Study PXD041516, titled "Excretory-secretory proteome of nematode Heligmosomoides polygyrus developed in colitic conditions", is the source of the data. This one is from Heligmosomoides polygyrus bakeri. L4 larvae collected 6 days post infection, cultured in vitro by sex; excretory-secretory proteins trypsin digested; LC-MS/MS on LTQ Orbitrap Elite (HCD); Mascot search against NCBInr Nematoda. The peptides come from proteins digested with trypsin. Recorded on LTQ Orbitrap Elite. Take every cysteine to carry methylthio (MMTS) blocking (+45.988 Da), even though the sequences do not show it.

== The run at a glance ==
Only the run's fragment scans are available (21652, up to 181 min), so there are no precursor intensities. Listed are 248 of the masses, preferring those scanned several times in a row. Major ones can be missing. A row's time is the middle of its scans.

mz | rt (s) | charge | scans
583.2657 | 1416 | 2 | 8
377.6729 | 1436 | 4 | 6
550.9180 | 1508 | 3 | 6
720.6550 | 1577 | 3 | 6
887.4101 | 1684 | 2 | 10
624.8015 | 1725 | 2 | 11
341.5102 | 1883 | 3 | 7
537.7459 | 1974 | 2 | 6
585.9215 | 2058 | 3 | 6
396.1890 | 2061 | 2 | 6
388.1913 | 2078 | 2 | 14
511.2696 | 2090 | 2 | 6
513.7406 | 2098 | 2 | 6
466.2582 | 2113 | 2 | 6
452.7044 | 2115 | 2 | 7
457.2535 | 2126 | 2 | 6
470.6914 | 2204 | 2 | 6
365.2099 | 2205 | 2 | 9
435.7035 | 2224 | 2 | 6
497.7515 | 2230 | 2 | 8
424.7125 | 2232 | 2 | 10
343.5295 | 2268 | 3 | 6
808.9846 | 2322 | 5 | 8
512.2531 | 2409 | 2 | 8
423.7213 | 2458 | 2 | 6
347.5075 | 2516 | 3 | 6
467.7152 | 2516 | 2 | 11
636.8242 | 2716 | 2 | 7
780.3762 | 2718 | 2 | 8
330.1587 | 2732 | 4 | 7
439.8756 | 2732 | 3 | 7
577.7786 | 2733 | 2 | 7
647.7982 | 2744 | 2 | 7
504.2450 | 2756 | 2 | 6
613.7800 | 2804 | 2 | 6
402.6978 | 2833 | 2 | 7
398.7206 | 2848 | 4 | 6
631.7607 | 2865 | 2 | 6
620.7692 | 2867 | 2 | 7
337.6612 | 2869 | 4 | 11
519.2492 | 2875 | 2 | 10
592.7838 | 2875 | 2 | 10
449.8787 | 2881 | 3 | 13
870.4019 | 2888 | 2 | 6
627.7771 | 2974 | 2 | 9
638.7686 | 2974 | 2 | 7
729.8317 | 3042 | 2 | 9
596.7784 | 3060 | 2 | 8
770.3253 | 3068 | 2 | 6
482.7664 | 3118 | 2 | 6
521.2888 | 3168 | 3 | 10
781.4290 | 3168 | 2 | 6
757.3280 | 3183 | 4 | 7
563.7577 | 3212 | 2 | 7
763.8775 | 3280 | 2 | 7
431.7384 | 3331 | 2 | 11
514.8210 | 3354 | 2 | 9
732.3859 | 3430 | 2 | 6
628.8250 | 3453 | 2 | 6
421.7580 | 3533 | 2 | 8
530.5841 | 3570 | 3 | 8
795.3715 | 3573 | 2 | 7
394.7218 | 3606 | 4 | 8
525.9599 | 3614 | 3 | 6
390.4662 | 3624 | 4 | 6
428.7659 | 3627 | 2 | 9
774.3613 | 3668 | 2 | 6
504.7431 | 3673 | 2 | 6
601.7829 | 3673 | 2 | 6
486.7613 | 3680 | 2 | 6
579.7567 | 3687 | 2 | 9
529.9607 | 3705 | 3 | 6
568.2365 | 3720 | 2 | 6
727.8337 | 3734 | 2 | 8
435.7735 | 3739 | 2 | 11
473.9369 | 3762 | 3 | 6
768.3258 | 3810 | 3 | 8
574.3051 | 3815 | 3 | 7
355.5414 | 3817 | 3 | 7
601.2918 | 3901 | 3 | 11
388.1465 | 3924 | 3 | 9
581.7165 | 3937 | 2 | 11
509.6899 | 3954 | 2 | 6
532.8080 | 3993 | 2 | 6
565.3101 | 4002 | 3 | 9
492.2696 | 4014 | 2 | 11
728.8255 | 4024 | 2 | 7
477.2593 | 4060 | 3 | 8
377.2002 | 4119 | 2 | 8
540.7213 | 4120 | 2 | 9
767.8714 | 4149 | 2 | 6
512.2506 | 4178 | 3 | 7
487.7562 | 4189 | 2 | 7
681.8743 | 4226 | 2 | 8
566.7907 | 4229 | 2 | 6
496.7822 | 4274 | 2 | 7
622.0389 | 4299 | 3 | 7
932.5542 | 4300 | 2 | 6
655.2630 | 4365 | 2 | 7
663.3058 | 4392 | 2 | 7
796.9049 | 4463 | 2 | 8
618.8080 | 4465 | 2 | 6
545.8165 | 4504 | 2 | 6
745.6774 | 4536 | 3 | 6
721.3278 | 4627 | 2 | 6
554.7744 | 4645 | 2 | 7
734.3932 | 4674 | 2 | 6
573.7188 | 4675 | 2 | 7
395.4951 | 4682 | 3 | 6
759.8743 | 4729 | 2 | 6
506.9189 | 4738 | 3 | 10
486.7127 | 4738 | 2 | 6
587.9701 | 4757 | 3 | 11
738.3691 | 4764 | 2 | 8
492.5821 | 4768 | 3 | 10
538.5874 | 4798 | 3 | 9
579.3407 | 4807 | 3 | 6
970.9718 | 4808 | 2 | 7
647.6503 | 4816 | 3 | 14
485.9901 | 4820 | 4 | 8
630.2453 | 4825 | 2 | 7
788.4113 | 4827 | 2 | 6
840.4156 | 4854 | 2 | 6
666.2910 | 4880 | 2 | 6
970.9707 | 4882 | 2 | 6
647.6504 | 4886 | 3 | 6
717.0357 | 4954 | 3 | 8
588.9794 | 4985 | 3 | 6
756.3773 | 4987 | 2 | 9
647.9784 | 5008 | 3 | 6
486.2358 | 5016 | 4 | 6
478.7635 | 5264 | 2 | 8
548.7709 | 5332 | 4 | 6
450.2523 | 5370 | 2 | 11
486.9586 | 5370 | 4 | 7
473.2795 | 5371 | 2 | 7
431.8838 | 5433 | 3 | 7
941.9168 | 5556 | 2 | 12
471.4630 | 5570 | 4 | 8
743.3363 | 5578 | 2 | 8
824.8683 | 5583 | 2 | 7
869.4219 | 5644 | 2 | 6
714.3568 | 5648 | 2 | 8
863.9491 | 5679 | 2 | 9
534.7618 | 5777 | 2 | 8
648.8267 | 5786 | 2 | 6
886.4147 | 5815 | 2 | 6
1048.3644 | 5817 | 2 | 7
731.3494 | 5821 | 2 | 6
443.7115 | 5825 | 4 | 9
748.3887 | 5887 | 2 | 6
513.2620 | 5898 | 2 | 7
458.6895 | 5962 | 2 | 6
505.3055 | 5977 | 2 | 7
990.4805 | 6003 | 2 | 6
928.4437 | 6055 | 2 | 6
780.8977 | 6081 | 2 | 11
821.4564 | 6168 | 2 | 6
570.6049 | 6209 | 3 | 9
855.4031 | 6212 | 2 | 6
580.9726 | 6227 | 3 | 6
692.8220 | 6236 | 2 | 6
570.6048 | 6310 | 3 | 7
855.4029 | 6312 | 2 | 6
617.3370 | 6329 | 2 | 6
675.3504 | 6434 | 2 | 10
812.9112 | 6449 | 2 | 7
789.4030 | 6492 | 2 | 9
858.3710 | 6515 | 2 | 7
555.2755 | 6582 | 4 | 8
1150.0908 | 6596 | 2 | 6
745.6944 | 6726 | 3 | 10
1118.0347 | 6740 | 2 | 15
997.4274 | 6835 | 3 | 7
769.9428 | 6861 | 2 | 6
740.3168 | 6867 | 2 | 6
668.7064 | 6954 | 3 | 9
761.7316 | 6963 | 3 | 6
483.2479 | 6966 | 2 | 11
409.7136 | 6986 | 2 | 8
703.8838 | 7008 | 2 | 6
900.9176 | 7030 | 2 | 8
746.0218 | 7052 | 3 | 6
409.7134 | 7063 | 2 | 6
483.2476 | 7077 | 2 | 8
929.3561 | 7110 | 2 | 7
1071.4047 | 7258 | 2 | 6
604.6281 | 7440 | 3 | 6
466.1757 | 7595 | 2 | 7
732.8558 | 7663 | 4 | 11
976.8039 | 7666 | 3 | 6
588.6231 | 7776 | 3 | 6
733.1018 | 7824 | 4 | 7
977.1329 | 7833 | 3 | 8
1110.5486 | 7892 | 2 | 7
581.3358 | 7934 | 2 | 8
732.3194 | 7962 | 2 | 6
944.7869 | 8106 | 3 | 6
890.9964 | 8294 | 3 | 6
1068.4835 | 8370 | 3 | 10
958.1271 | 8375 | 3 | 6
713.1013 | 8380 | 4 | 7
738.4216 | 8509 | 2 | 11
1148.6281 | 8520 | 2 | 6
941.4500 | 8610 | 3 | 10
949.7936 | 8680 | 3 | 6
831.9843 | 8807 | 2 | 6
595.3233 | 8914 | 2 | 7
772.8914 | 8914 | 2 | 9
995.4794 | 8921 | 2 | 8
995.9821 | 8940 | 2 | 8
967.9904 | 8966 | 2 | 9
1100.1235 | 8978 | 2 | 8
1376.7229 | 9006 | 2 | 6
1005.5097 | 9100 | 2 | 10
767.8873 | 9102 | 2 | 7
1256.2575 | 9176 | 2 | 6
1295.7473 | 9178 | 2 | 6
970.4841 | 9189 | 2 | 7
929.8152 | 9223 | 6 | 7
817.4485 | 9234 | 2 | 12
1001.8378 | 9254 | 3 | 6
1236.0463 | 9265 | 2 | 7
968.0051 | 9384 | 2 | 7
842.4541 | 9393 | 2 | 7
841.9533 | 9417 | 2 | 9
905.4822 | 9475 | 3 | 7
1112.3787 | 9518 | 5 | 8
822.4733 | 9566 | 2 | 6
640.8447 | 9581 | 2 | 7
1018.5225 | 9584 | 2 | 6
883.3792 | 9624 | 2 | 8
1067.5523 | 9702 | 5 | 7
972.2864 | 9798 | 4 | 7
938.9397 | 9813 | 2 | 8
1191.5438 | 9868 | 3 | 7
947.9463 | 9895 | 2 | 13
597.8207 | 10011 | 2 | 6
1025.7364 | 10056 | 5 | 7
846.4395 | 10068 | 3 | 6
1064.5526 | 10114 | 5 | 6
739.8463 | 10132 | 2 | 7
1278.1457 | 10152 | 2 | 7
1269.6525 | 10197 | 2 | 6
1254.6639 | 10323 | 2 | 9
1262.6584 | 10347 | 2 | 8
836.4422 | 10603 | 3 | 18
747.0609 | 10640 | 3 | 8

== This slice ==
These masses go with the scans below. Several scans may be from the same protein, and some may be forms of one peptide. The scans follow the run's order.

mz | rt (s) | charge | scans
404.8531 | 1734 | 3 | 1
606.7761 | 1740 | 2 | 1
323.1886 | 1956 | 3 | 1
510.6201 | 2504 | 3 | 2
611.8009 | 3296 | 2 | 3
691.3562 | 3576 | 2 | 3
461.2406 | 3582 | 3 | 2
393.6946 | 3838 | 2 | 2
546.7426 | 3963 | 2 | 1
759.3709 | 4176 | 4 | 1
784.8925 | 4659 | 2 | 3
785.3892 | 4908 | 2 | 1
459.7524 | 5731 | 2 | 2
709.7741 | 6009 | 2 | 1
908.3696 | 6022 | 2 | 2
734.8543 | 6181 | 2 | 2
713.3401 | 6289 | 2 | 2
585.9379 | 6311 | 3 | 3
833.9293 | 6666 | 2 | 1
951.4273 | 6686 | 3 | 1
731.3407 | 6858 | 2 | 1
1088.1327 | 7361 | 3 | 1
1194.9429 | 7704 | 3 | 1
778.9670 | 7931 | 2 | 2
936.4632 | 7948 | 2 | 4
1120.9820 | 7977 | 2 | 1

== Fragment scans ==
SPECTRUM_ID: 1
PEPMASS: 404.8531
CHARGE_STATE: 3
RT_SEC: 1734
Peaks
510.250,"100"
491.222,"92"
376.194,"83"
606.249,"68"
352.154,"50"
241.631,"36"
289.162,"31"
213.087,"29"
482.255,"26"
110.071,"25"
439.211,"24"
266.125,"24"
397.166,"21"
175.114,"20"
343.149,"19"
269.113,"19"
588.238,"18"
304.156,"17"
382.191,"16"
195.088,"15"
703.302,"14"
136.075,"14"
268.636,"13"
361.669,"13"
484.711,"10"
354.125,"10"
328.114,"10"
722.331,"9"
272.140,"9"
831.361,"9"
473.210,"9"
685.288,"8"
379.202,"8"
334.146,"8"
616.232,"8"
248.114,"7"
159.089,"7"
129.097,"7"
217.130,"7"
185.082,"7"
Candidates, best first: {"LMHGAPDDSNR": 0.99}
Protein: Superoxide dismutase [Cu-Zn] (HPBE_LOCUS20394, A0A183GDQ7)
Ions assigned: y2 at 289.162; y3 at 376.194; y4 at 491.222; y5 at 606.249; y6 at 703.302; y6^2 at 352.154; y8 at 831.361; y9^2 at 484.711; b3 at 382.191; b4 at 439.211; b5 at 510.250; b6^2 at 304.156; b7 at 722.331; b7^2 at 361.669; y4-H2O at 473.210; y5-H2O at 588.238; y6-H2O at 685.288; y6-H2O^2 at 343.149; a5 at 482.255; int(HG) at 195.088; int(PD) at 213.087; int(HGA) at 266.125; int(PDD) at 328.114; int(MHGA) at 397.166; imm(H) at 110.071

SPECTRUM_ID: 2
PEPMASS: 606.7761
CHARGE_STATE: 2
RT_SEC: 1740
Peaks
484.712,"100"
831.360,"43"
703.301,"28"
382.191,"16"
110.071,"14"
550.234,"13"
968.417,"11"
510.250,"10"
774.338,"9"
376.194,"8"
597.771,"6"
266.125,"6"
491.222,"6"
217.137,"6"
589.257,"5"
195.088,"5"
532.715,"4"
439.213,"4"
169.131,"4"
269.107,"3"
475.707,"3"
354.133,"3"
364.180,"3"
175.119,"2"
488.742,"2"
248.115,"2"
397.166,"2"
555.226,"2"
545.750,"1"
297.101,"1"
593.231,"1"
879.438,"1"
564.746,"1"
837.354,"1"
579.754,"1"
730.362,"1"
Same neutral mass as scan 1, in a different charge state and at about the same time. The peaks in common include that scan's b3, b4, b5, y3, y4, y6, y8 and y9^2.
Candidates, best first: {"LMHGAPDDSNR": 0.99}
Protein: Superoxide dismutase [Cu-Zn] (HPBE_LOCUS20394, A0A183GDQ7)
Ions assigned: y1 at 175.119; y3 at 376.194; y4 at 491.222; y6 at 703.301; y7 at 774.338; y8 at 831.360; y9 at 968.417; y9^2 at 484.712; y10^2 at 550.234; b3 at 382.191; b4 at 439.213; b5 at 510.250; b8 at 837.354; y9-H2O^2 at 475.707; b3-H2O at 364.180; a2 at 217.137; p-H2O^2 at 597.771; int(HG) at 195.088; int(HGA) at 266.125; int(MH) at 269.107; int(MHGA) at 397.166; imm(H) at 110.071

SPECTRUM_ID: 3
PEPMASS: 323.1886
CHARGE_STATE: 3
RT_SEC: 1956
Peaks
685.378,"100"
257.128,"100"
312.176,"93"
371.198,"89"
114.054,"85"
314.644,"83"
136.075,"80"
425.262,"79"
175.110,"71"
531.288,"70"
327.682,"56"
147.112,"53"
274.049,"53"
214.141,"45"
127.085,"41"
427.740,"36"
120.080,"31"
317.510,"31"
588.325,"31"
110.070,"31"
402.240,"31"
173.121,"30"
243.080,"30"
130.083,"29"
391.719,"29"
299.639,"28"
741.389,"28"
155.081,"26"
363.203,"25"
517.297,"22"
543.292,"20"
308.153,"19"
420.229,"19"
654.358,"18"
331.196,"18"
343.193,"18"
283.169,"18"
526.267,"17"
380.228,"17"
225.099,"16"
Candidates, best first: {"KGPPYLHR": 0.99}
Protein: Sushi domain-containing protein (HPBE_LOCUS11296, A0A183FTC0)
Ions assigned: y2 at 312.176; y3 at 425.262; y4 at 588.325; y5 at 685.378; y5^2 at 343.193; y6^2 at 391.719; y7^2 at 420.229; b4 at 380.228; b5 at 543.292; b4-NH3 at 363.203; b5-NH3 at 526.267; p-NH3^3 at 317.510; imm(H) at 110.070; imm(Y) at 136.075

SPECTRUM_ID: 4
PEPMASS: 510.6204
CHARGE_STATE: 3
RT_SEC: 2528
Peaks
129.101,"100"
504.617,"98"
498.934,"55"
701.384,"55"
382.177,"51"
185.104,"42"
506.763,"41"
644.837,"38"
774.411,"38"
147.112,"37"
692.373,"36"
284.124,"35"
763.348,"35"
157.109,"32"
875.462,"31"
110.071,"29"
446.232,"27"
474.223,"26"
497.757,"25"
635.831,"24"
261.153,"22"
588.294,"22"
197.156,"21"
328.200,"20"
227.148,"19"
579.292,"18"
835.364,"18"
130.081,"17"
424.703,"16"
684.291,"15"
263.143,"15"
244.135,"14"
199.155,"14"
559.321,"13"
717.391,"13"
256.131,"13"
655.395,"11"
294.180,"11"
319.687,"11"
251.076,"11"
Candidates, best first: {"KLLYHTGGTLGQNK": 0.99}
Protein: Sushi domain-containing protein (HPBE_LOCUS4313, A0A183FDI6)
Ions assigned: y1 at 147.112; y2 at 261.153; y4 at 446.232; y5 at 559.321; y7 at 717.391; y8 at 774.411; y9 at 875.462; y10^2 at 506.763; y11^2 at 588.294; y12^2 at 644.837; y13^2 at 701.384; b5 at 655.395; b5^2 at 328.200; b13^2 at 692.373; y10-H2O^2 at 497.757; y11-H2O^2 at 579.292; y12-H2O^2 at 635.831; b5-NH3^2 at 319.687; p-H2O^3 at 504.617; imm(H) at 110.071

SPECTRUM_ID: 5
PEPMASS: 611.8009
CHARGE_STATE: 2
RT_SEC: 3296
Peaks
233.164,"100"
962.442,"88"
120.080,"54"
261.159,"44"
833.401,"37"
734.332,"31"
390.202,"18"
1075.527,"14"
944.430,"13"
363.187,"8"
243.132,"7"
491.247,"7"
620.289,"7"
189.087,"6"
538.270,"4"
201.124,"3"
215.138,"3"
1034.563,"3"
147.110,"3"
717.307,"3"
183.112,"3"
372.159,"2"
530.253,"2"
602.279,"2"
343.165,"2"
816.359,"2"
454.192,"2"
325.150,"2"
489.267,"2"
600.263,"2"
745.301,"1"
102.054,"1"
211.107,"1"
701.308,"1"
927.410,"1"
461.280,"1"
Candidates, best first: {"FLEVNEQTDK": 0.99}
Protein: Sushi domain-containing protein (HPBE_LOCUS4313, A0A183FDI6)
Ions assigned: y1 at 147.110; y3 at 363.187; y4 at 491.247; y5 at 620.289; y6 at 734.332; y7 at 833.401; y8 at 962.442; y9 at 1075.527; y9^2 at 538.270; b2 at 261.159; b3 at 390.202; b4 at 489.267; y5-H2O at 602.279; y6-NH3 at 717.307; b8-NH3 at 944.430; a2 at 233.164; int(LE-CO) at 215.138; int(LE) at 243.132; imm(E) at 102.054; imm(F) at 120.080

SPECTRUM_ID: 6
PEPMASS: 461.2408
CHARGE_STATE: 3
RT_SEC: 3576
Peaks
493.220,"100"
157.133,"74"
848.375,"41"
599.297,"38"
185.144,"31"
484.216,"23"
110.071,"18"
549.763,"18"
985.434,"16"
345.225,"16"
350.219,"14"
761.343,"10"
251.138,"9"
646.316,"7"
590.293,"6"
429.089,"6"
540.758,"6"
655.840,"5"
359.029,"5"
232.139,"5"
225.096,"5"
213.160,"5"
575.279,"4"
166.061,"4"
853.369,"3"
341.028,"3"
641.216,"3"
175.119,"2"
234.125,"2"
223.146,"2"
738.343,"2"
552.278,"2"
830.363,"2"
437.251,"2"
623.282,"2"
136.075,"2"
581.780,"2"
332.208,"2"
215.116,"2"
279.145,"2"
Candidates, best first: {"AIVIHSDADDLGR": 0.99}
Protein: Superoxide dismutase [Cu-Zn] (HPBE_LOCUS20394, A0A183GDQ7)
Ions assigned: y1 at 175.119; y2 at 232.139; y3 at 345.225; y5 at 575.279; y6 at 646.316; y7 at 761.343; y8 at 848.375; y9 at 985.434; y9^2 at 493.220; y10^2 at 549.763; y11^2 at 599.297; y12^2 at 655.840; y2-NH3 at 215.116; y8-H2O at 830.363; y9-H2O^2 at 484.216; y10-H2O^2 at 540.758; y11-H2O^2 at 590.293; a2 at 157.133; int(IV) at 213.160; int(HS) at 225.096; int(VIH) at 350.219; int(VIHS) at 437.251; imm(H) at 110.071

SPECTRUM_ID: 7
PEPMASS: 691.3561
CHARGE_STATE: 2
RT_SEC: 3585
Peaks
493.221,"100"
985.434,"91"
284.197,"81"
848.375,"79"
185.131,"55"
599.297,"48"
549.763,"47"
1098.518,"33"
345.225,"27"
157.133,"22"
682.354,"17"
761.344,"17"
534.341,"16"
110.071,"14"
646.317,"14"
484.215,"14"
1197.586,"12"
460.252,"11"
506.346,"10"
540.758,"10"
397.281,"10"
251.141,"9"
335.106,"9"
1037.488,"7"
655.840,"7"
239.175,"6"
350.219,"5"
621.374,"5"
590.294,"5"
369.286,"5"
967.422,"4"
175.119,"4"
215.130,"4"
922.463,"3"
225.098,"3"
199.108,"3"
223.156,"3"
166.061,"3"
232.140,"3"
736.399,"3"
The same neutral mass as scan 6, in a different charge state and at about the same time. Shared peaks include that scan's y6, y7, y8, y9, y9^2, y10^2, y11^2 and y12^2.
Candidates, best first: {"AIVIHSDADDLGR": 0.99}
Protein: Superoxide dismutase [Cu-Zn] (HPBE_LOCUS20394, A0A183GDQ7)
Ions assigned: y1 at 175.119; y2 at 232.140; y3 at 345.225; y4 at 460.252; y6 at 646.317; y7 at 761.344; y8 at 848.375; y9 at 985.434; y9^2 at 493.221; y10 at 1098.518; y10^2 at 549.763; y11 at 1197.586; y11^2 at 599.297; y12^2 at 655.840; b2 at 185.131; b3 at 284.197; b4 at 397.281; b5 at 534.341; b6 at 621.374; b7 at 736.399; b9 at 922.463; b10 at 1037.488; y9-H2O at 967.422; y9-H2O^2 at 484.215; y10-H2O^2 at 540.758; y11-H2O^2 at 590.294; a2 at 157.133; a4 at 369.286; a5 at 506.346; p-H2O^2 at 682.354; int(HS) at 225.098; int(VIH) at 350.219; imm(H) at 110.071

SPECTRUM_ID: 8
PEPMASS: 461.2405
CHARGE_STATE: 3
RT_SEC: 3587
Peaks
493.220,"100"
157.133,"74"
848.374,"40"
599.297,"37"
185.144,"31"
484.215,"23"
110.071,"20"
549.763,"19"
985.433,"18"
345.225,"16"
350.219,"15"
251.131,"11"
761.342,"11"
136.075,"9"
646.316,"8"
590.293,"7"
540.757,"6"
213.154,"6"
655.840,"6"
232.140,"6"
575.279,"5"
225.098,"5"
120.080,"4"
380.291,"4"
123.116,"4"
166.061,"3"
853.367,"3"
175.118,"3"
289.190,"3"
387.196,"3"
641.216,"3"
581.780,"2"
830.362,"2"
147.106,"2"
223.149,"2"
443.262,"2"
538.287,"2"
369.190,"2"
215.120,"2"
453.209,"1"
Same precursor as scan 6 and at about the same time. The peaks in common include that scan's y6, y7, y8, y9, y9^2, y10^2, y11^2 and y12^2.
Candidates, best first: {"AIVIHSDADDLGR": 0.99}
Protein: Superoxide dismutase [Cu-Zn] (HPBE_LOCUS20394, A0A183GDQ7)
Ions assigned: y1 at 175.118; y2 at 232.140; y3 at 345.225; y5 at 575.279; y6 at 646.316; y7 at 761.342; y8 at 848.374; y9 at 985.433; y9^2 at 493.220; y10^2 at 549.763; y11^2 at 599.297; y12^2 at 655.840; y8-H2O at 830.362; y9-H2O^2 at 484.215; y10-H2O^2 at 540.757; y11-H2O^2 at 590.293; a2 at 157.133; int(HS) at 225.098; int(VIH) at 350.219; int(IHSD) at 453.209; imm(H) at 110.071

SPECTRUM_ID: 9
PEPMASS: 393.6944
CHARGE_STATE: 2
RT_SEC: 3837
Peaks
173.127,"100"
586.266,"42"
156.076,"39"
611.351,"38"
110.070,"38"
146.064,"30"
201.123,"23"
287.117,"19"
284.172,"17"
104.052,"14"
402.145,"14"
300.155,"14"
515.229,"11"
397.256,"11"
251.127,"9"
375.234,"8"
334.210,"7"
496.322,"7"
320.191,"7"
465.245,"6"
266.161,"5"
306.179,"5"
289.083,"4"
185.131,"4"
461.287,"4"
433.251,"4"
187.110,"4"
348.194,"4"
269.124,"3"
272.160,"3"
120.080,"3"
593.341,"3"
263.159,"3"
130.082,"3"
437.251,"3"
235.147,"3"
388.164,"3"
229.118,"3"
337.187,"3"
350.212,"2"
Candidates, best first: {"SLALDMH": 0.98}
Protein: Venom allergen/ancylostoma secreted protein-like 5 (G4XWX2)
Ions assigned: y1 at 156.076; y2 at 287.117; y3 at 402.145; y4 at 515.229; y5 at 586.266; b2 at 201.123; b3 at 272.160; a2 at 173.127; int(LD) at 229.118; int(ALD) at 300.155; imm(M) at 104.052; imm(H) at 110.070

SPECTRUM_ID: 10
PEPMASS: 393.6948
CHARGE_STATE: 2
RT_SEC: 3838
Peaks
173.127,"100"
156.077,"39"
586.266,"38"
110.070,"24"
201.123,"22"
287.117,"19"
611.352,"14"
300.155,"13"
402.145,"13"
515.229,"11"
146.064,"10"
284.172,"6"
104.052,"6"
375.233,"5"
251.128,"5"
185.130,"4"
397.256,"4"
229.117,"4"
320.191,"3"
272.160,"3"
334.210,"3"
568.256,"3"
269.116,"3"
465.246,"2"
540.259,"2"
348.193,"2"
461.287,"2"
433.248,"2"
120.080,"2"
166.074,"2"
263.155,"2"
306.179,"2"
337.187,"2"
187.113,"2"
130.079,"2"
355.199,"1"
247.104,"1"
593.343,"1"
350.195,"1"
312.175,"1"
The same precursor as scan 9 and at about the same time. Shared peaks include scan 9's b2, b3, y1, y2, y3, y4 and y5.
Candidates, best first: {"SLALDMH": 0.98}
Protein: Venom allergen/ancylostoma secreted protein-like 5 (G4XWX2)
Ions assigned: y1 at 156.077; y2 at 287.117; y3 at 402.145; y4 at 515.229; y5 at 586.266; b2 at 201.123; b3 at 272.160; y5-H2O at 568.256; a2 at 173.127; int(LD) at 229.117; int(ALD) at 300.155; imm(M) at 104.052; imm(H) at 110.070

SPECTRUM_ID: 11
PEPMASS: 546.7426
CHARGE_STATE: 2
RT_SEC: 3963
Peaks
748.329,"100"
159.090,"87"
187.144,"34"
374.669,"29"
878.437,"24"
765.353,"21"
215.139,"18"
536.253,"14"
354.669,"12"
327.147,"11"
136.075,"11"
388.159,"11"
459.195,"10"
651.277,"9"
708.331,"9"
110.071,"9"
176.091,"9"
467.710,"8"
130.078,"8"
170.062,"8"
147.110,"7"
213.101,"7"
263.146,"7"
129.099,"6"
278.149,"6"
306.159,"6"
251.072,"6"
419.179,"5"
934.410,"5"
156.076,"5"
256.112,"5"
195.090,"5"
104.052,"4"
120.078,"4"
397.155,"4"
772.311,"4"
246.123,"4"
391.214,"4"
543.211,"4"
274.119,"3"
Candidates, best first: {"ASWPDTEMR": 0.95}
Protein: Peptidase_M13_N domain-containing protein (HPBE_LOCUS21180, A0A183GFK3)
Ions assigned: y2 at 306.159; y4 at 536.253; y5 at 651.277; y6 at 748.329; y6^2 at 374.669; y7 at 934.410; y7^2 at 467.710; y7-NH3^2 at 459.195; b3-H2O at 327.147; int(SW-CO) at 246.123; int(SW) at 274.119; imm(M) at 104.052; imm(W) at 159.090

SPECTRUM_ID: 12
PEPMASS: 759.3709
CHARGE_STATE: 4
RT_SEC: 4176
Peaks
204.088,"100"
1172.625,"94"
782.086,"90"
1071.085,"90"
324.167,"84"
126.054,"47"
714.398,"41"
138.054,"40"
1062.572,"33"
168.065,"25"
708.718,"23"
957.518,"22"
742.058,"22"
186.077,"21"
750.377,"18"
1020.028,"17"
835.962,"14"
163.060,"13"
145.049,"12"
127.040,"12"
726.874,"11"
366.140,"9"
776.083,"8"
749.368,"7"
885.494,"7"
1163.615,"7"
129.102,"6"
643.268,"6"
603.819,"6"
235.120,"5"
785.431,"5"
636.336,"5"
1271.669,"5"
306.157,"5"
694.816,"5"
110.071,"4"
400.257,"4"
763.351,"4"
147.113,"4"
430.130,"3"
Candidates, best first: {"LN[+892.3172]GSVTGLKPGLHGFHIHEK with an M+1 precursor": 0.90}
Protein: Superoxide dismutase [Cu-Zn] (HPBE_LOCUS20394, A0A183GDQ7)
Ions assigned: y1 at 147.113; y11 at 1271.669; y11^2 at 636.336; y14^2 at 785.431; y15^2 at 835.962; y16^2 at 885.494; y18^2 at 957.518; y1-H2O at 129.102; oxonium HexNAc fragment at 138.054; oxonium HexNAc-2H2O at 168.065; oxonium HexNAc-H2O at 186.077; oxonium HexNAc at 204.088; oxonium HexHexNAc at 366.140; Y0^3 at 714.398; Y1^3 at 782.086; Y0^2 at 1071.085; Y1^2 at 1172.625; int(TGLK) at 400.257; imm(H) at 110.071

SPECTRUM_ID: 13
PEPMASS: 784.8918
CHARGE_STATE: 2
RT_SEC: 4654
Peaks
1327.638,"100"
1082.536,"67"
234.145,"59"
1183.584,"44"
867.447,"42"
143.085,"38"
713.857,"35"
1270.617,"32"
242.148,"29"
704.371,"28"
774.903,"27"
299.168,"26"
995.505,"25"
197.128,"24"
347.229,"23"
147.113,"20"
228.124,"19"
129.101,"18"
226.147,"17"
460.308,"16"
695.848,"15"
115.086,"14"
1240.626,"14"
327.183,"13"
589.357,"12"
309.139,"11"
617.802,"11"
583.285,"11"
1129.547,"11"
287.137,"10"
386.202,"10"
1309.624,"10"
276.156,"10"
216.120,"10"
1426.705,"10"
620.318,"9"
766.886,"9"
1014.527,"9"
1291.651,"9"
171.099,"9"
Candidates, best first: {"AAVGSTSQYDELISK": 0.99}
Protein: Peptidase_M13_N domain-containing protein (HPBE_LOCUS21180, A0A183GFK3)
Ions assigned: y1 at 147.113; y2 at 234.145; y3 at 347.229; y4 at 460.308; y5 at 589.357; y7 at 867.447; y8 at 995.505; y9 at 1082.536; y10 at 1183.584; y11 at 1270.617; y12 at 1327.638; y13 at 1426.705; y13^2 at 713.857; b3 at 242.148; b4 at 299.168; b5 at 386.202; y1-H2O at 129.101; y10-H2O^2 at 583.285; y12-H2O at 1309.624; a2 at 115.086

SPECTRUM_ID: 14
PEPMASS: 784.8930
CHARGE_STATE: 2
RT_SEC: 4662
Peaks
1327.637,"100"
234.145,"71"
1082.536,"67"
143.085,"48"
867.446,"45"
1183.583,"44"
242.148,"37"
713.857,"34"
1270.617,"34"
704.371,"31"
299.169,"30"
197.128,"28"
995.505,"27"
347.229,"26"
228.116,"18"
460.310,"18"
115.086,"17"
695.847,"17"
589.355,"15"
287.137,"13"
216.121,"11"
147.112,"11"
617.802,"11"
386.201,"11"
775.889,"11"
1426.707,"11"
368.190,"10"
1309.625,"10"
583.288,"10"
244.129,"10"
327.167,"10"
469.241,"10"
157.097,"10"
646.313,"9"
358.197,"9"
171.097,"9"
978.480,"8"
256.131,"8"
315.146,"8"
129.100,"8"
Same precursor as scan 13 and at about the same time. Recurring here: that scan's y7, y8, y9, y10, y11, y12, y13 and y13^2.
Candidates, best first: {"AAVGSTSQYDELISK": 0.99}
Protein: Peptidase_M13_N domain-containing protein (HPBE_LOCUS21180, A0A183GFK3)
Ions assigned: y1 at 147.112; y2 at 234.145; y3 at 347.229; y4 at 460.310; y5 at 589.355; y7 at 867.446; y8 at 995.505; y9 at 1082.536; y10 at 1183.583; y11 at 1270.617; y12 at 1327.637; y13 at 1426.707; y13^2 at 713.857; b3 at 242.148; b4 at 299.169; b5 at 386.201; y8-NH3 at 978.480; y10-H2O^2 at 583.288; y12-H2O at 1309.625; b5-H2O at 368.190; b6-H2O at 469.241; a2 at 115.086; p-H2O^2 at 775.889; int(VG) at 157.097; int(VGS) at 244.129

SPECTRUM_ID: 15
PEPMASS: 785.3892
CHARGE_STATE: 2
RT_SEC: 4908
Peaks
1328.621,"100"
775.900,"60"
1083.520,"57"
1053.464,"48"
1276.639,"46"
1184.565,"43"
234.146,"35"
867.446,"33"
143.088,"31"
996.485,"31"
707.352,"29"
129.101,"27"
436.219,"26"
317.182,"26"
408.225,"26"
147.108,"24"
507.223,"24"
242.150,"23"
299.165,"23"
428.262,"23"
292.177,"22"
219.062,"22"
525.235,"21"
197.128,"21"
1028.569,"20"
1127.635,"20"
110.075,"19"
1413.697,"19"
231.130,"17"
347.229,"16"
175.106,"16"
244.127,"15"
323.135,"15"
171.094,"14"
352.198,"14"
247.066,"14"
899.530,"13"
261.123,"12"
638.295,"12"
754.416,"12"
Compared with scan 14, the neutral mass is about 0.99 Da heavier. The peaks in common include that scan's b3, y2, y3 and y7. Moved by the same mass: scan 14's y8 to 996.485, y9 to 1083.520, y10 to 1184.565, y12 to 1328.621.
Candidates, best first: {"AAVGSTSQ[+0.9840]YDELISK": 0.99}
Protein: Peptidase_M13_N domain-containing protein (HPBE_LOCUS21180, A0A183GFK3)
Ions assigned: y2 at 234.146; y3 at 347.229; y7 at 867.446; y8 at 996.485; y9 at 1083.520; y10 at 1184.565; y12 at 1328.621; b3 at 242.150; y1-H2O at 129.101; int(VGS) at 244.127

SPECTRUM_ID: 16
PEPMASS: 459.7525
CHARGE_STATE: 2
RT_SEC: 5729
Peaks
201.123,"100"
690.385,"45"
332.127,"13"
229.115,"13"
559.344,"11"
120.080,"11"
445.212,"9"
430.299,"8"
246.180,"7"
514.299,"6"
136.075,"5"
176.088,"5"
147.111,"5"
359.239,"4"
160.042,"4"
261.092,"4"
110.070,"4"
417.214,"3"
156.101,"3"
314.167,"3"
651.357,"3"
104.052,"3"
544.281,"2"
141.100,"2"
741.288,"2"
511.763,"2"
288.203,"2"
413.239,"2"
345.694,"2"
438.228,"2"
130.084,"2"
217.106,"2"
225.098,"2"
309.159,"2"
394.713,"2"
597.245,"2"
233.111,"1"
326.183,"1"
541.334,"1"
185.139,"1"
Candidates, best first: {"DIMEALVK": 0.80}
Protein: Peptidase_M13_N domain-containing protein (HPBE_LOCUS21180, A0A183GFK3), if the peptide is right
Ions assigned: y1 at 147.111; y2 at 246.180; y4 at 430.299; y5 at 559.344; y6 at 690.385; y6^2 at 345.694; b2 at 229.115; y1-NH3 at 130.084; y5-H2O at 541.334; a2 at 201.123; int(EAL) at 314.167; int(MEA) at 332.127; int(EALV) at 413.239; int(IMEA) at 445.212; imm(M) at 104.052

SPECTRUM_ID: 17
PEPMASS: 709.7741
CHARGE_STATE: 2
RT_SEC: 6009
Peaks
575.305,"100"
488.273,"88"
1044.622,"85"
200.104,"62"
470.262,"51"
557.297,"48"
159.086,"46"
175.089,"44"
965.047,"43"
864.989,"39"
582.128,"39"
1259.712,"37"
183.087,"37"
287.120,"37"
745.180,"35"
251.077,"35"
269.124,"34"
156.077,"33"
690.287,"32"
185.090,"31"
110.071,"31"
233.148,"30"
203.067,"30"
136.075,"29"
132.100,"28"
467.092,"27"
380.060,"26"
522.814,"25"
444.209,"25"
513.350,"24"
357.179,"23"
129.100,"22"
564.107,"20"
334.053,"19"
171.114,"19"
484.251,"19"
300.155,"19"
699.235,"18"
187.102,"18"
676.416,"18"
Candidates, best first: {"DSCDDYVSPTGTI": 0.99}
Protein: Sushi domain-containing protein (HPBE_LOCUS4313, A0A183FDI6)
Ions assigned: y1 at 132.100; y2 at 233.148; y5 at 488.273; y6 at 575.305; b2 at 203.067; b4 at 467.092; b6 at 745.180; y5-H2O at 470.262; y6-H2O at 557.297; b3-H2O at 334.053; b5-H2O at 564.107; int(PTGT) at 357.179; int(CDD) at 380.060; imm(Y) at 136.075

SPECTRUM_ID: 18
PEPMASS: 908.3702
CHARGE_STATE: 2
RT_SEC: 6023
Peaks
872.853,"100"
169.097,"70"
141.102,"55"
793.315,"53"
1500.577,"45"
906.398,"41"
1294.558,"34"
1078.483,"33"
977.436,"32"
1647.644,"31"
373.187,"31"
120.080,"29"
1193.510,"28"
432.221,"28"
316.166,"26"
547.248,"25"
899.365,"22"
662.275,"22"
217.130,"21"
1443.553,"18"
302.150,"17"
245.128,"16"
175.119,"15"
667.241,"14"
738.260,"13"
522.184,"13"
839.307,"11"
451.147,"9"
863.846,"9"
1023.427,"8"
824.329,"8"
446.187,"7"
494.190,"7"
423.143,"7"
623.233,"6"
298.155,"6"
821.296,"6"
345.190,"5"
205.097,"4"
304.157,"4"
Candidates, best first: {"APFGCTDTAIMDDQER": 0.99}
Protein: Venom allergen/ancylostoma secreted protein-like 5 (G4XWX2)
Ions assigned: y1 at 175.119; y3 at 432.221; y4 at 547.248; y5 at 662.275; y6 at 793.315; y7 at 906.398; y8 at 977.436; y9 at 1078.483; y10 at 1193.510; y11 at 1294.558; y12 at 1443.553; y13 at 1500.577; y14 at 1647.644; y14^2 at 824.329; y15^2 at 872.853; b2 at 169.097; b3 at 316.166; b4 at 373.187; b5 at 522.184; b6 at 623.233; b7 at 738.260; b8 at 839.307; b10 at 1023.427; y15-H2O^2 at 863.846; b3-H2O at 298.155; b8-H2O at 821.296; a2 at 141.102; a4 at 345.190; a5 at 494.190; p-H2O^2 at 899.365; int(FG) at 205.097; int(PF) at 245.128; int(PFG) at 302.150; int(PFGC) at 451.147; imm(F) at 120.080

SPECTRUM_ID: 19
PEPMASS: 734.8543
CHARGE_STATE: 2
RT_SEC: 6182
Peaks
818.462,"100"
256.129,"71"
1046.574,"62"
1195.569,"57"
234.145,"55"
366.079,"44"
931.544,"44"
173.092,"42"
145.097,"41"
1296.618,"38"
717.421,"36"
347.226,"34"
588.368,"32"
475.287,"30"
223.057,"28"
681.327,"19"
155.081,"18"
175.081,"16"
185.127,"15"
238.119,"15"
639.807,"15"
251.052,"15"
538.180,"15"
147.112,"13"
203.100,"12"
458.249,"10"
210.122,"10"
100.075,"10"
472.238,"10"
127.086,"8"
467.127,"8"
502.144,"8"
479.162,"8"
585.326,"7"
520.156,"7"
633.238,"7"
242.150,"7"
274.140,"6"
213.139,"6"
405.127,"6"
Candidates, best first: {"ATTCDLTELQISK": 0.99}
Protein: Sushi domain-containing protein (HPBE_LOCUS4313, A0A183FDI6)
Ions assigned: y1 at 147.112; y2 at 234.145; y3 at 347.226; y4 at 475.287; y5 at 588.368; y6 at 717.421; y7 at 818.462; y8 at 931.544; y9 at 1046.574; y10 at 1195.569; y11 at 1296.618; b2 at 173.092; b3 at 274.140; y11-H2O^2 at 639.807; b2-H2O at 155.081; b3-H2O at 256.129; b4-H2O at 405.127; b5-H2O at 520.156; b6-H2O at 633.238; a2 at 145.097; int(TC-CO) at 223.057; int(LQ) at 242.150; int(TC) at 251.052; int(TCD) at 366.079; int(TTCD) at 467.127; int(TELQ) at 472.238; int(TCDL) at 479.162

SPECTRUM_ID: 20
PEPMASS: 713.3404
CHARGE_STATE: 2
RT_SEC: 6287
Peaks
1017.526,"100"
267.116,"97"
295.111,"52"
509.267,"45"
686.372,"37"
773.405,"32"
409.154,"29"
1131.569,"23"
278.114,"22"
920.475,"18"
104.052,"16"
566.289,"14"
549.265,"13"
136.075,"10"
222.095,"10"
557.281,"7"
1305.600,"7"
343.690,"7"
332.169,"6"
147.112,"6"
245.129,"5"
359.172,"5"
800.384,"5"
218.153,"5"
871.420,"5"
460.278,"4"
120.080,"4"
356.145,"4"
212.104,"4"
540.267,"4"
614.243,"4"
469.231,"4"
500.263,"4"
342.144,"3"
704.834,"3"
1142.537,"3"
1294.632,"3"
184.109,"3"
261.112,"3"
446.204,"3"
Candidates, best first: {"MYNPFSPEELAK": 0.99}
Protein: Peptidase_M13_N domain-containing protein (HPBE_LOCUS21180, A0A183GFK3)
Ions assigned: y1 at 147.112; y2 at 218.153; y4 at 460.278; y6 at 686.372; y6^2 at 343.690; y7 at 773.405; y8 at 920.475; y9 at 1017.526; y9^2 at 509.267; y10 at 1131.569; y10^2 at 566.289; y11 at 1294.632; b2 at 295.111; b3 at 409.154; y9-H2O^2 at 500.263; y10-H2O^2 at 557.281; a2 at 267.116; p-NH3^2 at 704.834; int(NP-CO) at 184.109; int(NP) at 212.104; int(PF) at 245.129; int(YN) at 278.114; int(PEE) at 356.145; int(NPF) at 359.172; int(NPFS) at 446.204; int(PEEL) at 469.231; int(PEELA) at 540.267; imm(M) at 104.052; imm(F) at 120.080; imm(Y) at 136.075

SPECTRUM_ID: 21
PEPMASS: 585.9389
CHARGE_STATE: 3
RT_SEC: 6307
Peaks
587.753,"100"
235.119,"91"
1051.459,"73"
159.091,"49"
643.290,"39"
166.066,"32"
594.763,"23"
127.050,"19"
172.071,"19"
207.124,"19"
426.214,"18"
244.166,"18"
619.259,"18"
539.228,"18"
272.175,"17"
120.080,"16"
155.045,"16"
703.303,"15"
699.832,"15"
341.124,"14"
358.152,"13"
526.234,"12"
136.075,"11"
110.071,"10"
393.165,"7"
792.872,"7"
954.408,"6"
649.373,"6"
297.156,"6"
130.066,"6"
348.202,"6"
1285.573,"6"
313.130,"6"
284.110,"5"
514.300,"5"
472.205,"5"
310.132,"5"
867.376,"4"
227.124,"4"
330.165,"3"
Candidates, best first: {"GNWIPHPSTFPECPK": 0.99}
Protein: Sushi domain-containing protein (HPBE_LOCUS4313, A0A183FDI6)
Ions assigned: y2 at 244.166; y3 at 393.165; y5 at 619.259; y5^2 at 310.132; y7 at 867.376; y8 at 954.408; y9 at 1051.459; y9^2 at 526.234; y10^2 at 594.763; y11 at 1285.573; y11^2 at 643.290; y12^2 at 699.832; y13^2 at 792.872; b2 at 172.071; b3 at 358.152; b2-NH3 at 155.045; b3-NH3 at 341.124; int(PH-CO) at 207.124; int(PH) at 235.119; int(IPH) at 348.202; imm(H) at 110.071; imm(F) at 120.080; imm(W) at 159.091

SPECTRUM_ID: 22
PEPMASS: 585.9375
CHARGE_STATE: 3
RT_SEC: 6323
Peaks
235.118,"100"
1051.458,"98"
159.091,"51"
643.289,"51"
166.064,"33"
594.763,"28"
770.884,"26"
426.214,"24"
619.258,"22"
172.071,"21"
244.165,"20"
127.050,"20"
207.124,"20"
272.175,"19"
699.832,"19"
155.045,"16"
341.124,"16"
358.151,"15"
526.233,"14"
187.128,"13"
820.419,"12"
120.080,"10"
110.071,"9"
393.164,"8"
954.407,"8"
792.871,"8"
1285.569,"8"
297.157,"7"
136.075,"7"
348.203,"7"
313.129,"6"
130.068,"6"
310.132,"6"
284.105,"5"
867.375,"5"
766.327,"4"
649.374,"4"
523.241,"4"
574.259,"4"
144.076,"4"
The same precursor as scan 21 and at about the same time. Recurring here: that scan's y8, y9, y9^2, y10^2, y11, y11^2, y12^2 and y13^2.
Candidates, best first: {"GNWIPHPSTFPECPK": 0.99}
Protein: Sushi domain-containing protein (HPBE_LOCUS4313, A0A183FDI6)
Ions assigned: y2 at 244.165; y3 at 393.164; y5 at 619.258; y5^2 at 310.132; y6 at 766.327; y7 at 867.375; y8 at 954.407; y9 at 1051.458; y9^2 at 526.233; y10^2 at 594.763; y11 at 1285.569; y11^2 at 643.289; y12^2 at 699.832; y13^2 at 792.871; b2 at 172.071; b3 at 358.151; b2-NH3 at 155.045; b3-NH3 at 341.124; a2 at 144.076; int(PH-CO) at 207.124; int(PH) at 235.118; int(IPH) at 348.203; imm(H) at 110.071; imm(F) at 120.080; imm(W) at 159.091

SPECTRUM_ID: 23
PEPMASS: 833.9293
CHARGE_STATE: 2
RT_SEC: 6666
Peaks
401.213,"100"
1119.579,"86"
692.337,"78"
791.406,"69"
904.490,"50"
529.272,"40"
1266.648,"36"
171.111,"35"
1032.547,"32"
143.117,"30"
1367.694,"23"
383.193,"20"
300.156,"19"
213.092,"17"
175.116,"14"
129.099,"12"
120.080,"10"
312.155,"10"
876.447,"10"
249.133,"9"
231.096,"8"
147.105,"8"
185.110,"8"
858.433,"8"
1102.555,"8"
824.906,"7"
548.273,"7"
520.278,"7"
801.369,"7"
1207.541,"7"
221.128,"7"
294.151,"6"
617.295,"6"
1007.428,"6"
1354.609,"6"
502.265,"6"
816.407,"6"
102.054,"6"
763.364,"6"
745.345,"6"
Candidates, best first: {"GLETFSQLVYQPER": 0.99}
Protein: Glycohydro_20b2 domain-containing protein (HPBE_LOCUS13476, A0A3P7Z4B1)
Ions assigned: y1 at 175.116; y3 at 401.213; y4 at 529.272; y5 at 692.337; y6 at 791.406; y7 at 904.490; y8 at 1032.547; y9 at 1119.579; y11 at 1367.694; b2 at 171.111; b3 at 300.156; b5 at 548.273; b7 at 763.364; b8 at 876.447; b11 at 1266.648; y9-NH3 at 1102.555; b4-H2O at 383.193; b6-H2O at 617.295; b7-H2O at 745.345; b8-H2O at 858.433; a2 at 143.117; a5 at 520.278; int(ET) at 231.096; imm(E) at 102.054; imm(F) at 120.080

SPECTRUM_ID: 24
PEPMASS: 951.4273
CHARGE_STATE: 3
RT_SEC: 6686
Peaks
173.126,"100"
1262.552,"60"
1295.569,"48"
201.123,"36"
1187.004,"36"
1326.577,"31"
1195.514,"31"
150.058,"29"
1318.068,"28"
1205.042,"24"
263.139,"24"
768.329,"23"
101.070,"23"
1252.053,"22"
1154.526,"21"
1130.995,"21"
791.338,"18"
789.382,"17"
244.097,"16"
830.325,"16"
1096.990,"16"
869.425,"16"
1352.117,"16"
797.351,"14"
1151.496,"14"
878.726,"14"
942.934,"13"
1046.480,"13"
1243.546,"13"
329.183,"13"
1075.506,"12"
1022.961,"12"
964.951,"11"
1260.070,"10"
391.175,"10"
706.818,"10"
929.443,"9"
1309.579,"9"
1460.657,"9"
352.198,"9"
Candidates, best first: {"SLQDTDTYAIFHSSGTDSHPDGSVALM": 0.99}
Protein: Sushi domain-containing protein (HPBE_LOCUS4313, A0A183FDI6)
Ions assigned: y1 at 150.058; y2 at 263.139; y8 at 789.382; y15 at 1460.657; y18^2 at 929.443; y19^2 at 964.951; y20^2 at 1046.480; y21^2 at 1096.990; y22^2 at 1154.526; y23^2 at 1205.042; y24^2 at 1262.552; y25^2 at 1326.577; b2 at 201.123; b3 at 329.183; b24^2 at 1260.070; b25^2 at 1295.569; b26^2 at 1352.117; y25-NH3^2 at 1318.068; a2 at 173.126; imm(Q) at 101.070

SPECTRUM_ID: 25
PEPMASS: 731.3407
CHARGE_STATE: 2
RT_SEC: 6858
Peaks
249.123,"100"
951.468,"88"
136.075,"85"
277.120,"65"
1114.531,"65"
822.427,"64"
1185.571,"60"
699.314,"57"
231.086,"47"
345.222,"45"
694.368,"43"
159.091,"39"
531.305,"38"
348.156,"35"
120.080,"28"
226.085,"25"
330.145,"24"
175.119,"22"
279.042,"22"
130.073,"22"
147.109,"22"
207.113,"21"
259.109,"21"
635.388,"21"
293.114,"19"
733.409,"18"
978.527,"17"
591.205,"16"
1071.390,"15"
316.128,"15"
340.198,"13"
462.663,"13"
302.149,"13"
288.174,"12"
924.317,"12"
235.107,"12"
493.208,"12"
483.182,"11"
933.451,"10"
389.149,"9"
Candidates, best first: {"EFAYEQYWGIR": 0.99}
Protein: Venom allergen/ancylostoma secreted protein-like 5 (G4XWX2)
Ions assigned: y1 at 175.119; y3 at 345.222; y4 at 531.305; y5 at 694.368; y6 at 822.427; y7 at 951.468; y8 at 1114.531; y9 at 1185.571; b2 at 277.120; b3 at 348.156; y7-H2O at 933.451; b2-H2O at 259.109; b3-H2O at 330.145; b4-H2O at 493.208; a2 at 249.123; int(AY-CO) at 207.113; int(AY) at 235.107; int(YE) at 293.114; imm(F) at 120.080; imm(Y) at 136.075; imm(W) at 159.091

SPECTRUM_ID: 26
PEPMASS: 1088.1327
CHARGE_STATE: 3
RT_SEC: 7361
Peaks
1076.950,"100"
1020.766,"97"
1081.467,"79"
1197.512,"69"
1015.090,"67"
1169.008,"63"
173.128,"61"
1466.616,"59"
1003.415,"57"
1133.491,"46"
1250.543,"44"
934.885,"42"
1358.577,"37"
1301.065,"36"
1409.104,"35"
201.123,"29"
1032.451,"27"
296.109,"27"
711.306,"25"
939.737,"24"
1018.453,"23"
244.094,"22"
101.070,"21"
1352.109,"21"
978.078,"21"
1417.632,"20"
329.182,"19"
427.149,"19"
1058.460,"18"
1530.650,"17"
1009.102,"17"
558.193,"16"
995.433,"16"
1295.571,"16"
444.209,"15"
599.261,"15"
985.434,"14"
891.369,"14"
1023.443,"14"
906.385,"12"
Candidates, best first: {"SLQDTDTYAIFHSSGTDSHPDGSVALMMCK with an M+2 precursor": 0.90}
Protein: Sushi domain-containing protein (HPBE_LOCUS4313, A0A183FDI6)
Ions assigned: y2 at 296.109; y3 at 427.149; y4 at 558.193; y9 at 985.434; y11 at 1197.512; y11^2 at 599.261; y13^2 at 711.306; y17^2 at 891.369; y18^2 at 934.885; y19^2 at 1003.415; y20^2 at 1076.950; y21^2 at 1133.491; y22^2 at 1169.008; y23^2 at 1250.543; y24^2 at 1301.065; y25^2 at 1358.577; y26^2 at 1409.104; y27^2 at 1466.616; y27^3 at 978.078; y28^2 at 1530.650; y28^3 at 1020.766; y29^3 at 1058.460; b2 at 201.123; b3 at 329.182; b4 at 444.209; b9 at 995.433; b19^2 at 1032.451; b25^2 at 1295.571; b26^2 at 1352.109; b27^2 at 1417.632; b8-H2O at 906.385; b19-H2O^2 at 1023.443; a2 at 173.128; p-H2O^3 at 1081.467; int(QD) at 244.094; imm(Q) at 101.070

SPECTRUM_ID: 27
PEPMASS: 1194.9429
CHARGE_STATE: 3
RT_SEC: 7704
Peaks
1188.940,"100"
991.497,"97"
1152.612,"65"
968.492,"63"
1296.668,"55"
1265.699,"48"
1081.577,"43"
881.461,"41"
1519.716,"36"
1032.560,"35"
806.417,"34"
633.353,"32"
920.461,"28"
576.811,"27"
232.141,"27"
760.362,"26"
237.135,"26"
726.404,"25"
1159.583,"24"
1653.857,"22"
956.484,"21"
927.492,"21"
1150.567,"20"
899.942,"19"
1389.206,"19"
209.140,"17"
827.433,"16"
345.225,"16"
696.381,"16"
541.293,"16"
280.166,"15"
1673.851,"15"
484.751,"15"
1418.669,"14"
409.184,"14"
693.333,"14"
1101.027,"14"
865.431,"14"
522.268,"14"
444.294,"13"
Candidates, best first: {"HVGDLGNINAPASGDTPISISDSVIALSGQHDVIGR": 0.99}
Protein: Superoxide dismutase [Cu-Zn] (HPBE_LOCUS20394, A0A183GDQ7)
Ions assigned: y2 at 232.141; y3 at 345.225; y4 at 444.294; y5^2 at 280.166; y6 at 696.381; y8 at 881.461; y9 at 968.492; y9^2 at 484.751; y10 at 1081.577; y10^2 at 541.293; y11 at 1152.612; y11^2 at 576.811; y12 at 1265.699; y12^2 at 633.353; y14^2 at 726.404; y16 at 1653.857; y16^2 at 827.433; y18^2 at 927.492; y20^2 at 1032.560; y26^2 at 1296.668; y28^2 at 1389.206; y34^2 at 1673.851; b2 at 237.135; b4 at 409.184; b5 at 522.268; b7 at 693.333; b8 at 806.417; b9 at 920.461; b10 at 991.497; b12 at 1159.583; b15 at 1418.669; b16 at 1519.716; b16^2 at 760.362; b18^2 at 865.431; b19-H2O^2 at 899.942; b20-H2O^2 at 956.484; b23-H2O^2 at 1101.027; b24-H2O^2 at 1150.567; a2 at 209.140; p-H2O^3 at 1188.940

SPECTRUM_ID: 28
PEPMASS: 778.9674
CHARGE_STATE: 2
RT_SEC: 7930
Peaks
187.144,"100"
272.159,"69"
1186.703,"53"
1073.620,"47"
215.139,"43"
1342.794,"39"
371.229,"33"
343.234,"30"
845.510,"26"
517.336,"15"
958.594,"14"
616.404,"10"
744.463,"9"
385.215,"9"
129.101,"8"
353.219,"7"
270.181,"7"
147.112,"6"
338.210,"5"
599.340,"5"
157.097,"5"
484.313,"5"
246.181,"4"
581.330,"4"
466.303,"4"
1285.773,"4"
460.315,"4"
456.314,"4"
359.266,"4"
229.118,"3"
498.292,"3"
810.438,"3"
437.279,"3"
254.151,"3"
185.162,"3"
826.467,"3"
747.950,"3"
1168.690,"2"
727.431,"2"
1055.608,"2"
Candidates, best first: {"TIGVIDLTQVGTLVK": 0.99}
Protein: Superoxide dismutase [Cu-Zn] (HPBE_LOCUS20394, A0A183GDQ7)
Ions assigned: y1 at 147.112; y2 at 246.181; y3 at 359.266; y4 at 460.315; y5 at 517.336; y6 at 616.404; y7 at 744.463; y8 at 845.510; y9 at 958.594; y10 at 1073.620; y11 at 1186.703; y12 at 1285.773; y13 at 1342.794; b2 at 215.139; b3 at 272.159; b4 at 371.229; b5 at 484.313; b6 at 599.340; y1-H2O at 129.101; y7-NH3 at 727.431; y10-H2O at 1055.608; y11-H2O at 1168.690; b3-H2O at 254.151; b4-H2O at 353.219; b5-H2O at 466.303; b6-H2O at 581.330; a2 at 187.144; a4 at 343.234; int(GV) at 157.097; int(ID) at 229.118; int(IGV) at 270.181

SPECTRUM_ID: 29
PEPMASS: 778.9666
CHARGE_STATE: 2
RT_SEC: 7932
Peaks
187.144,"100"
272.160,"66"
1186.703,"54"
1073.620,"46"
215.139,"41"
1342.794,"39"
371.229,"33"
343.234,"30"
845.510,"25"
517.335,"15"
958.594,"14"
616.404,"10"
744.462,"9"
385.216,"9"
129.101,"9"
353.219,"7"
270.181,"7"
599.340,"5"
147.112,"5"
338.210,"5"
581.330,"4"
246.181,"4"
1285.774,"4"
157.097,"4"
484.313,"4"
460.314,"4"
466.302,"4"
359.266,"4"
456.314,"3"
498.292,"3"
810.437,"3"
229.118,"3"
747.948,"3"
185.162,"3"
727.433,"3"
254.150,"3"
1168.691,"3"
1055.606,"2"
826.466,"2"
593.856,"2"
Same precursor as scan 28 and at about the same time. The peaks in common include that scan's y6, y7, y8, y9, y10, y11, y12 and y13.
Candidates, best first: {"TIGVIDLTQVGTLVK": 0.99}
Protein: Superoxide dismutase [Cu-Zn] (HPBE_LOCUS20394, A0A183GDQ7)
Ions assigned: y1 at 147.112; y2 at 246.181; y3 at 359.266; y4 at 460.314; y5 at 517.335; y6 at 616.404; y7 at 744.462; y8 at 845.510; y9 at 958.594; y10 at 1073.620; y11 at 1186.703; y11^2 at 593.856; y12 at 1285.774; y13 at 1342.794; b2 at 215.139; b3 at 272.160; b4 at 371.229; b5 at 484.313; b6 at 599.340; y1-H2O at 129.101; y7-NH3 at 727.433; y10-H2O at 1055.606; y11-H2O at 1168.691; b3-H2O at 254.150; b4-H2O at 353.219; b5-H2O at 466.302; b6-H2O at 581.330; a2 at 187.144; a4 at 343.234; int(GV) at 157.097; int(ID) at 229.118; int(IGV) at 270.181

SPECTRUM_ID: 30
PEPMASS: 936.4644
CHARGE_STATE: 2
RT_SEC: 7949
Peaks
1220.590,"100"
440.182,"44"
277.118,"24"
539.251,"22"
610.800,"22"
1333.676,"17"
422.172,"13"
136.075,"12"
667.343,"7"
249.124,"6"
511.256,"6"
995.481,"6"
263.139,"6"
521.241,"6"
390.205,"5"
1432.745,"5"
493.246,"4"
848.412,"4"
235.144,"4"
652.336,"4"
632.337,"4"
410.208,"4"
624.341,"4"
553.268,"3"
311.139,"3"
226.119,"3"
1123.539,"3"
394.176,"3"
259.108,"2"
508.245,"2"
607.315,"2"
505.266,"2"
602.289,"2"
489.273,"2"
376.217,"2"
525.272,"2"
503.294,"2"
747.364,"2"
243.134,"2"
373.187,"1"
Candidates, best first: {"EFYVLPQFTDELQSR": 0.99}
Protein: Peptidase_M13_N domain-containing protein (HPBE_LOCUS21180, A0A183GFK3)
Ions assigned: y4 at 503.294; y5 at 632.337; y6 at 747.364; y7 at 848.412; y8 at 995.481; y9 at 1123.539; y10 at 1220.590; y10^2 at 610.800; y11 at 1333.676; y11^2 at 667.343; y12 at 1432.745; b2 at 277.118; b3 at 440.182; b4 at 539.251; b5 at 652.336; y3-NH3 at 373.187; y9-H2O^2 at 553.268; y10-NH3^2 at 602.289; b2-H2O at 259.108; b3-H2O at 422.172; b4-H2O at 521.241; a2 at 249.124; a4 at 511.256; a5 at 624.341; int(PQ) at 226.119; int(YV-CO) at 235.144; int(EL) at 243.134; int(YV) at 263.139; int(FY) at 311.139; int(FYV) at 410.208; imm(Y) at 136.075

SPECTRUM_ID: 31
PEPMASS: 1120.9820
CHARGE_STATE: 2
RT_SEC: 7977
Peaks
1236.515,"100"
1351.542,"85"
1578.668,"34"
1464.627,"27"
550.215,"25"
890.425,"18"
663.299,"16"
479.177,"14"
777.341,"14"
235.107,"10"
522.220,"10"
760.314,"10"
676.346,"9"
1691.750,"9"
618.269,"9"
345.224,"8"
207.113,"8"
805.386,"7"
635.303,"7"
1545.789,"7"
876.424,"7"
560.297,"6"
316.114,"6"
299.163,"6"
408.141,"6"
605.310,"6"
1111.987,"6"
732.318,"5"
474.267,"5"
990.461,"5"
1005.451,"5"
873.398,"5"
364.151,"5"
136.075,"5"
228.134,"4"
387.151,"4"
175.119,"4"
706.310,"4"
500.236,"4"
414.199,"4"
Candidates, best first: {"AYEDALNIDPCNAEAMEGLR": 0.99}
Protein: Stress-induced-phosphoprotein 1 (A0A183GEK3)
Ions assigned: y1 at 175.119; y3 at 345.224; y4 at 474.267; y5 at 605.310; y6 at 676.346; y7 at 805.386; y8 at 876.424; y9 at 990.461; y11 at 1236.515; y12 at 1351.542; y13 at 1464.627; y14 at 1578.668; y15 at 1691.750; b2 at 235.107; b3 at 364.151; b4 at 479.177; b5 at 550.215; b6 at 663.299; b7 at 777.341; b8 at 890.425; b9 at 1005.451; b7-NH3 at 760.314; b8-NH3 at 873.398; a2 at 207.113; a5 at 522.220; a6 at 635.303; p-H2O^2 at 1111.987; int(LN) at 228.134; int(EDA) at 316.114; int(YED) at 408.141; int(DALN) at 414.199; imm(Y) at 136.075

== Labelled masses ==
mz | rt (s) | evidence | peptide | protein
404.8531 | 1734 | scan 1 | LMHGAPDDSNR | Superoxide dismutase [Cu-Zn] (A0A183GDQ7)
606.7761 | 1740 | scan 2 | LMHGAPDDSNR | Superoxide dismutase [Cu-Zn] (A0A183GDQ7)
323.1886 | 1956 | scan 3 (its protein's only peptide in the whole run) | KGPPYLHR | Sushi domain-containing protein (A0A183FTC0) (rests on one peptide)
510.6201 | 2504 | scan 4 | KLLYHTGGTLGQNK | Sushi domain-containing protein (A0A183FDI6)
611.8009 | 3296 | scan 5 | FLEVNEQTDK | Sushi domain-containing protein (A0A183FDI6)
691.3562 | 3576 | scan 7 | AIVIHSDADDLGR | Superoxide dismutase [Cu-Zn] (A0A183GDQ7)
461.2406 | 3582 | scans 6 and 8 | AIVIHSDADDLGR | Superoxide dismutase [Cu-Zn] (A0A183GDQ7)
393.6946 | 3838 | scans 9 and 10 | SLALDMH | Venom allergen/ancylostoma secreted protein-like 5 (G4XWX2)
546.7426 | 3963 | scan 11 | ASWPDTEMR | Peptidase_M13_N domain-containing protein (A0A183GFK3)
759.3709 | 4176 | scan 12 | LN[+892.3172]GSVTGLKPGLHGFHIHEK with an M+1 precursor | Superoxide dismutase [Cu-Zn] (A0A183GDQ7)
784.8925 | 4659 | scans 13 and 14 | AAVGSTSQYDELISK | Peptidase_M13_N domain-containing protein (A0A183GFK3)
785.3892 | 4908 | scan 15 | AAVGSTSQ[+0.9840]YDELISK | Peptidase_M13_N domain-containing protein (A0A183GFK3)
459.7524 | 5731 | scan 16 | DIMEALVK (uncertain) | Peptidase_M13_N domain-containing protein (A0A183GFK3), if the peptide is right
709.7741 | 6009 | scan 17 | DSCDDYVSPTGTI | Sushi domain-containing protein (A0A183FDI6)
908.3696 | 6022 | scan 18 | APFGCTDTAIMDDQER | Venom allergen/ancylostoma secreted protein-like 5 (G4XWX2)
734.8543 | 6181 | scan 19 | ATTCDLTELQISK | Sushi domain-containing protein (A0A183FDI6)
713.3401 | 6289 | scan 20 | MYNPFSPEELAK | Peptidase_M13_N domain-containing protein (A0A183GFK3)
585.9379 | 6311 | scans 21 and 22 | GNWIPHPSTFPECPK | Sushi domain-containing protein (A0A183FDI6)
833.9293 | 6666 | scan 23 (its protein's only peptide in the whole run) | GLETFSQLVYQPER | Glycohydro_20b2 domain-containing protein (A0A3P7Z4B1) (rests on one peptide)
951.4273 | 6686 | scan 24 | SLQDTDTYAIFHSSGTDSHPDGSVALM | Sushi domain-containing protein (A0A183FDI6)
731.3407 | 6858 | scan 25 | EFAYEQYWGIR | Venom allergen/ancylostoma secreted protein-like 5 (G4XWX2)
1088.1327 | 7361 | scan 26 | SLQDTDTYAIFHSSGTDSHPDGSVALMMCK with an M+2 precursor | Sushi domain-containing protein (A0A183FDI6)
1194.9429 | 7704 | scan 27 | HVGDLGNINAPASGDTPISISDSVIALSGQHDVIGR | Superoxide dismutase [Cu-Zn] (A0A183GDQ7)
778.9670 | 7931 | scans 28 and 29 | TIGVIDLTQVGTLVK | Superoxide dismutase [Cu-Zn] (A0A183GDQ7)
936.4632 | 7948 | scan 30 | EFYVLPQFTDELQSR | Peptidase_M13_N domain-containing protein (A0A183GFK3)
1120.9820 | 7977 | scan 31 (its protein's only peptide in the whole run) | AYEDALNIDPCNAEAMEGLR | Stress-induced-phosphoprotein 1 (A0A183GEK3) (rests on one peptide)

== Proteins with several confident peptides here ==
- Scans 1, 2, 6, 7, 8, 12, 27, 28 and 29: 5 peptides of Superoxide dismutase [Cu-Zn] (HPBE_LOCUS20394, A0A183GDQ7). These scans cover residues 43-77 and 96-155 of its 229 residues.
- Scans 4, 5, 17, 19, 21, 22, 24 and 26: 7 peptides of Sushi domain-containing protein (HPBE_LOCUS4313, A0A183FDI6). These scans cover residues 25-64, 71-112 and 144-156 of its 156 residues.
- Scans 9, 10, 18 and 25: 3 peptides of Venom allergen/ancylostoma secreted protein-like 5 (G4XWX2). These scans cover residues 25-51 and 294-300 of its 481 residues.
- Scans 11, 13, 14, 15, 20 and 30: 4 peptides of Peptidase_M13_N domain-containing protein (HPBE_LOCUS21180, A0A183GFK3). These scans cover residues 4-18, 32-46, 61-69 and 74-85 of its 186 residues. Scan 16 may belong here too.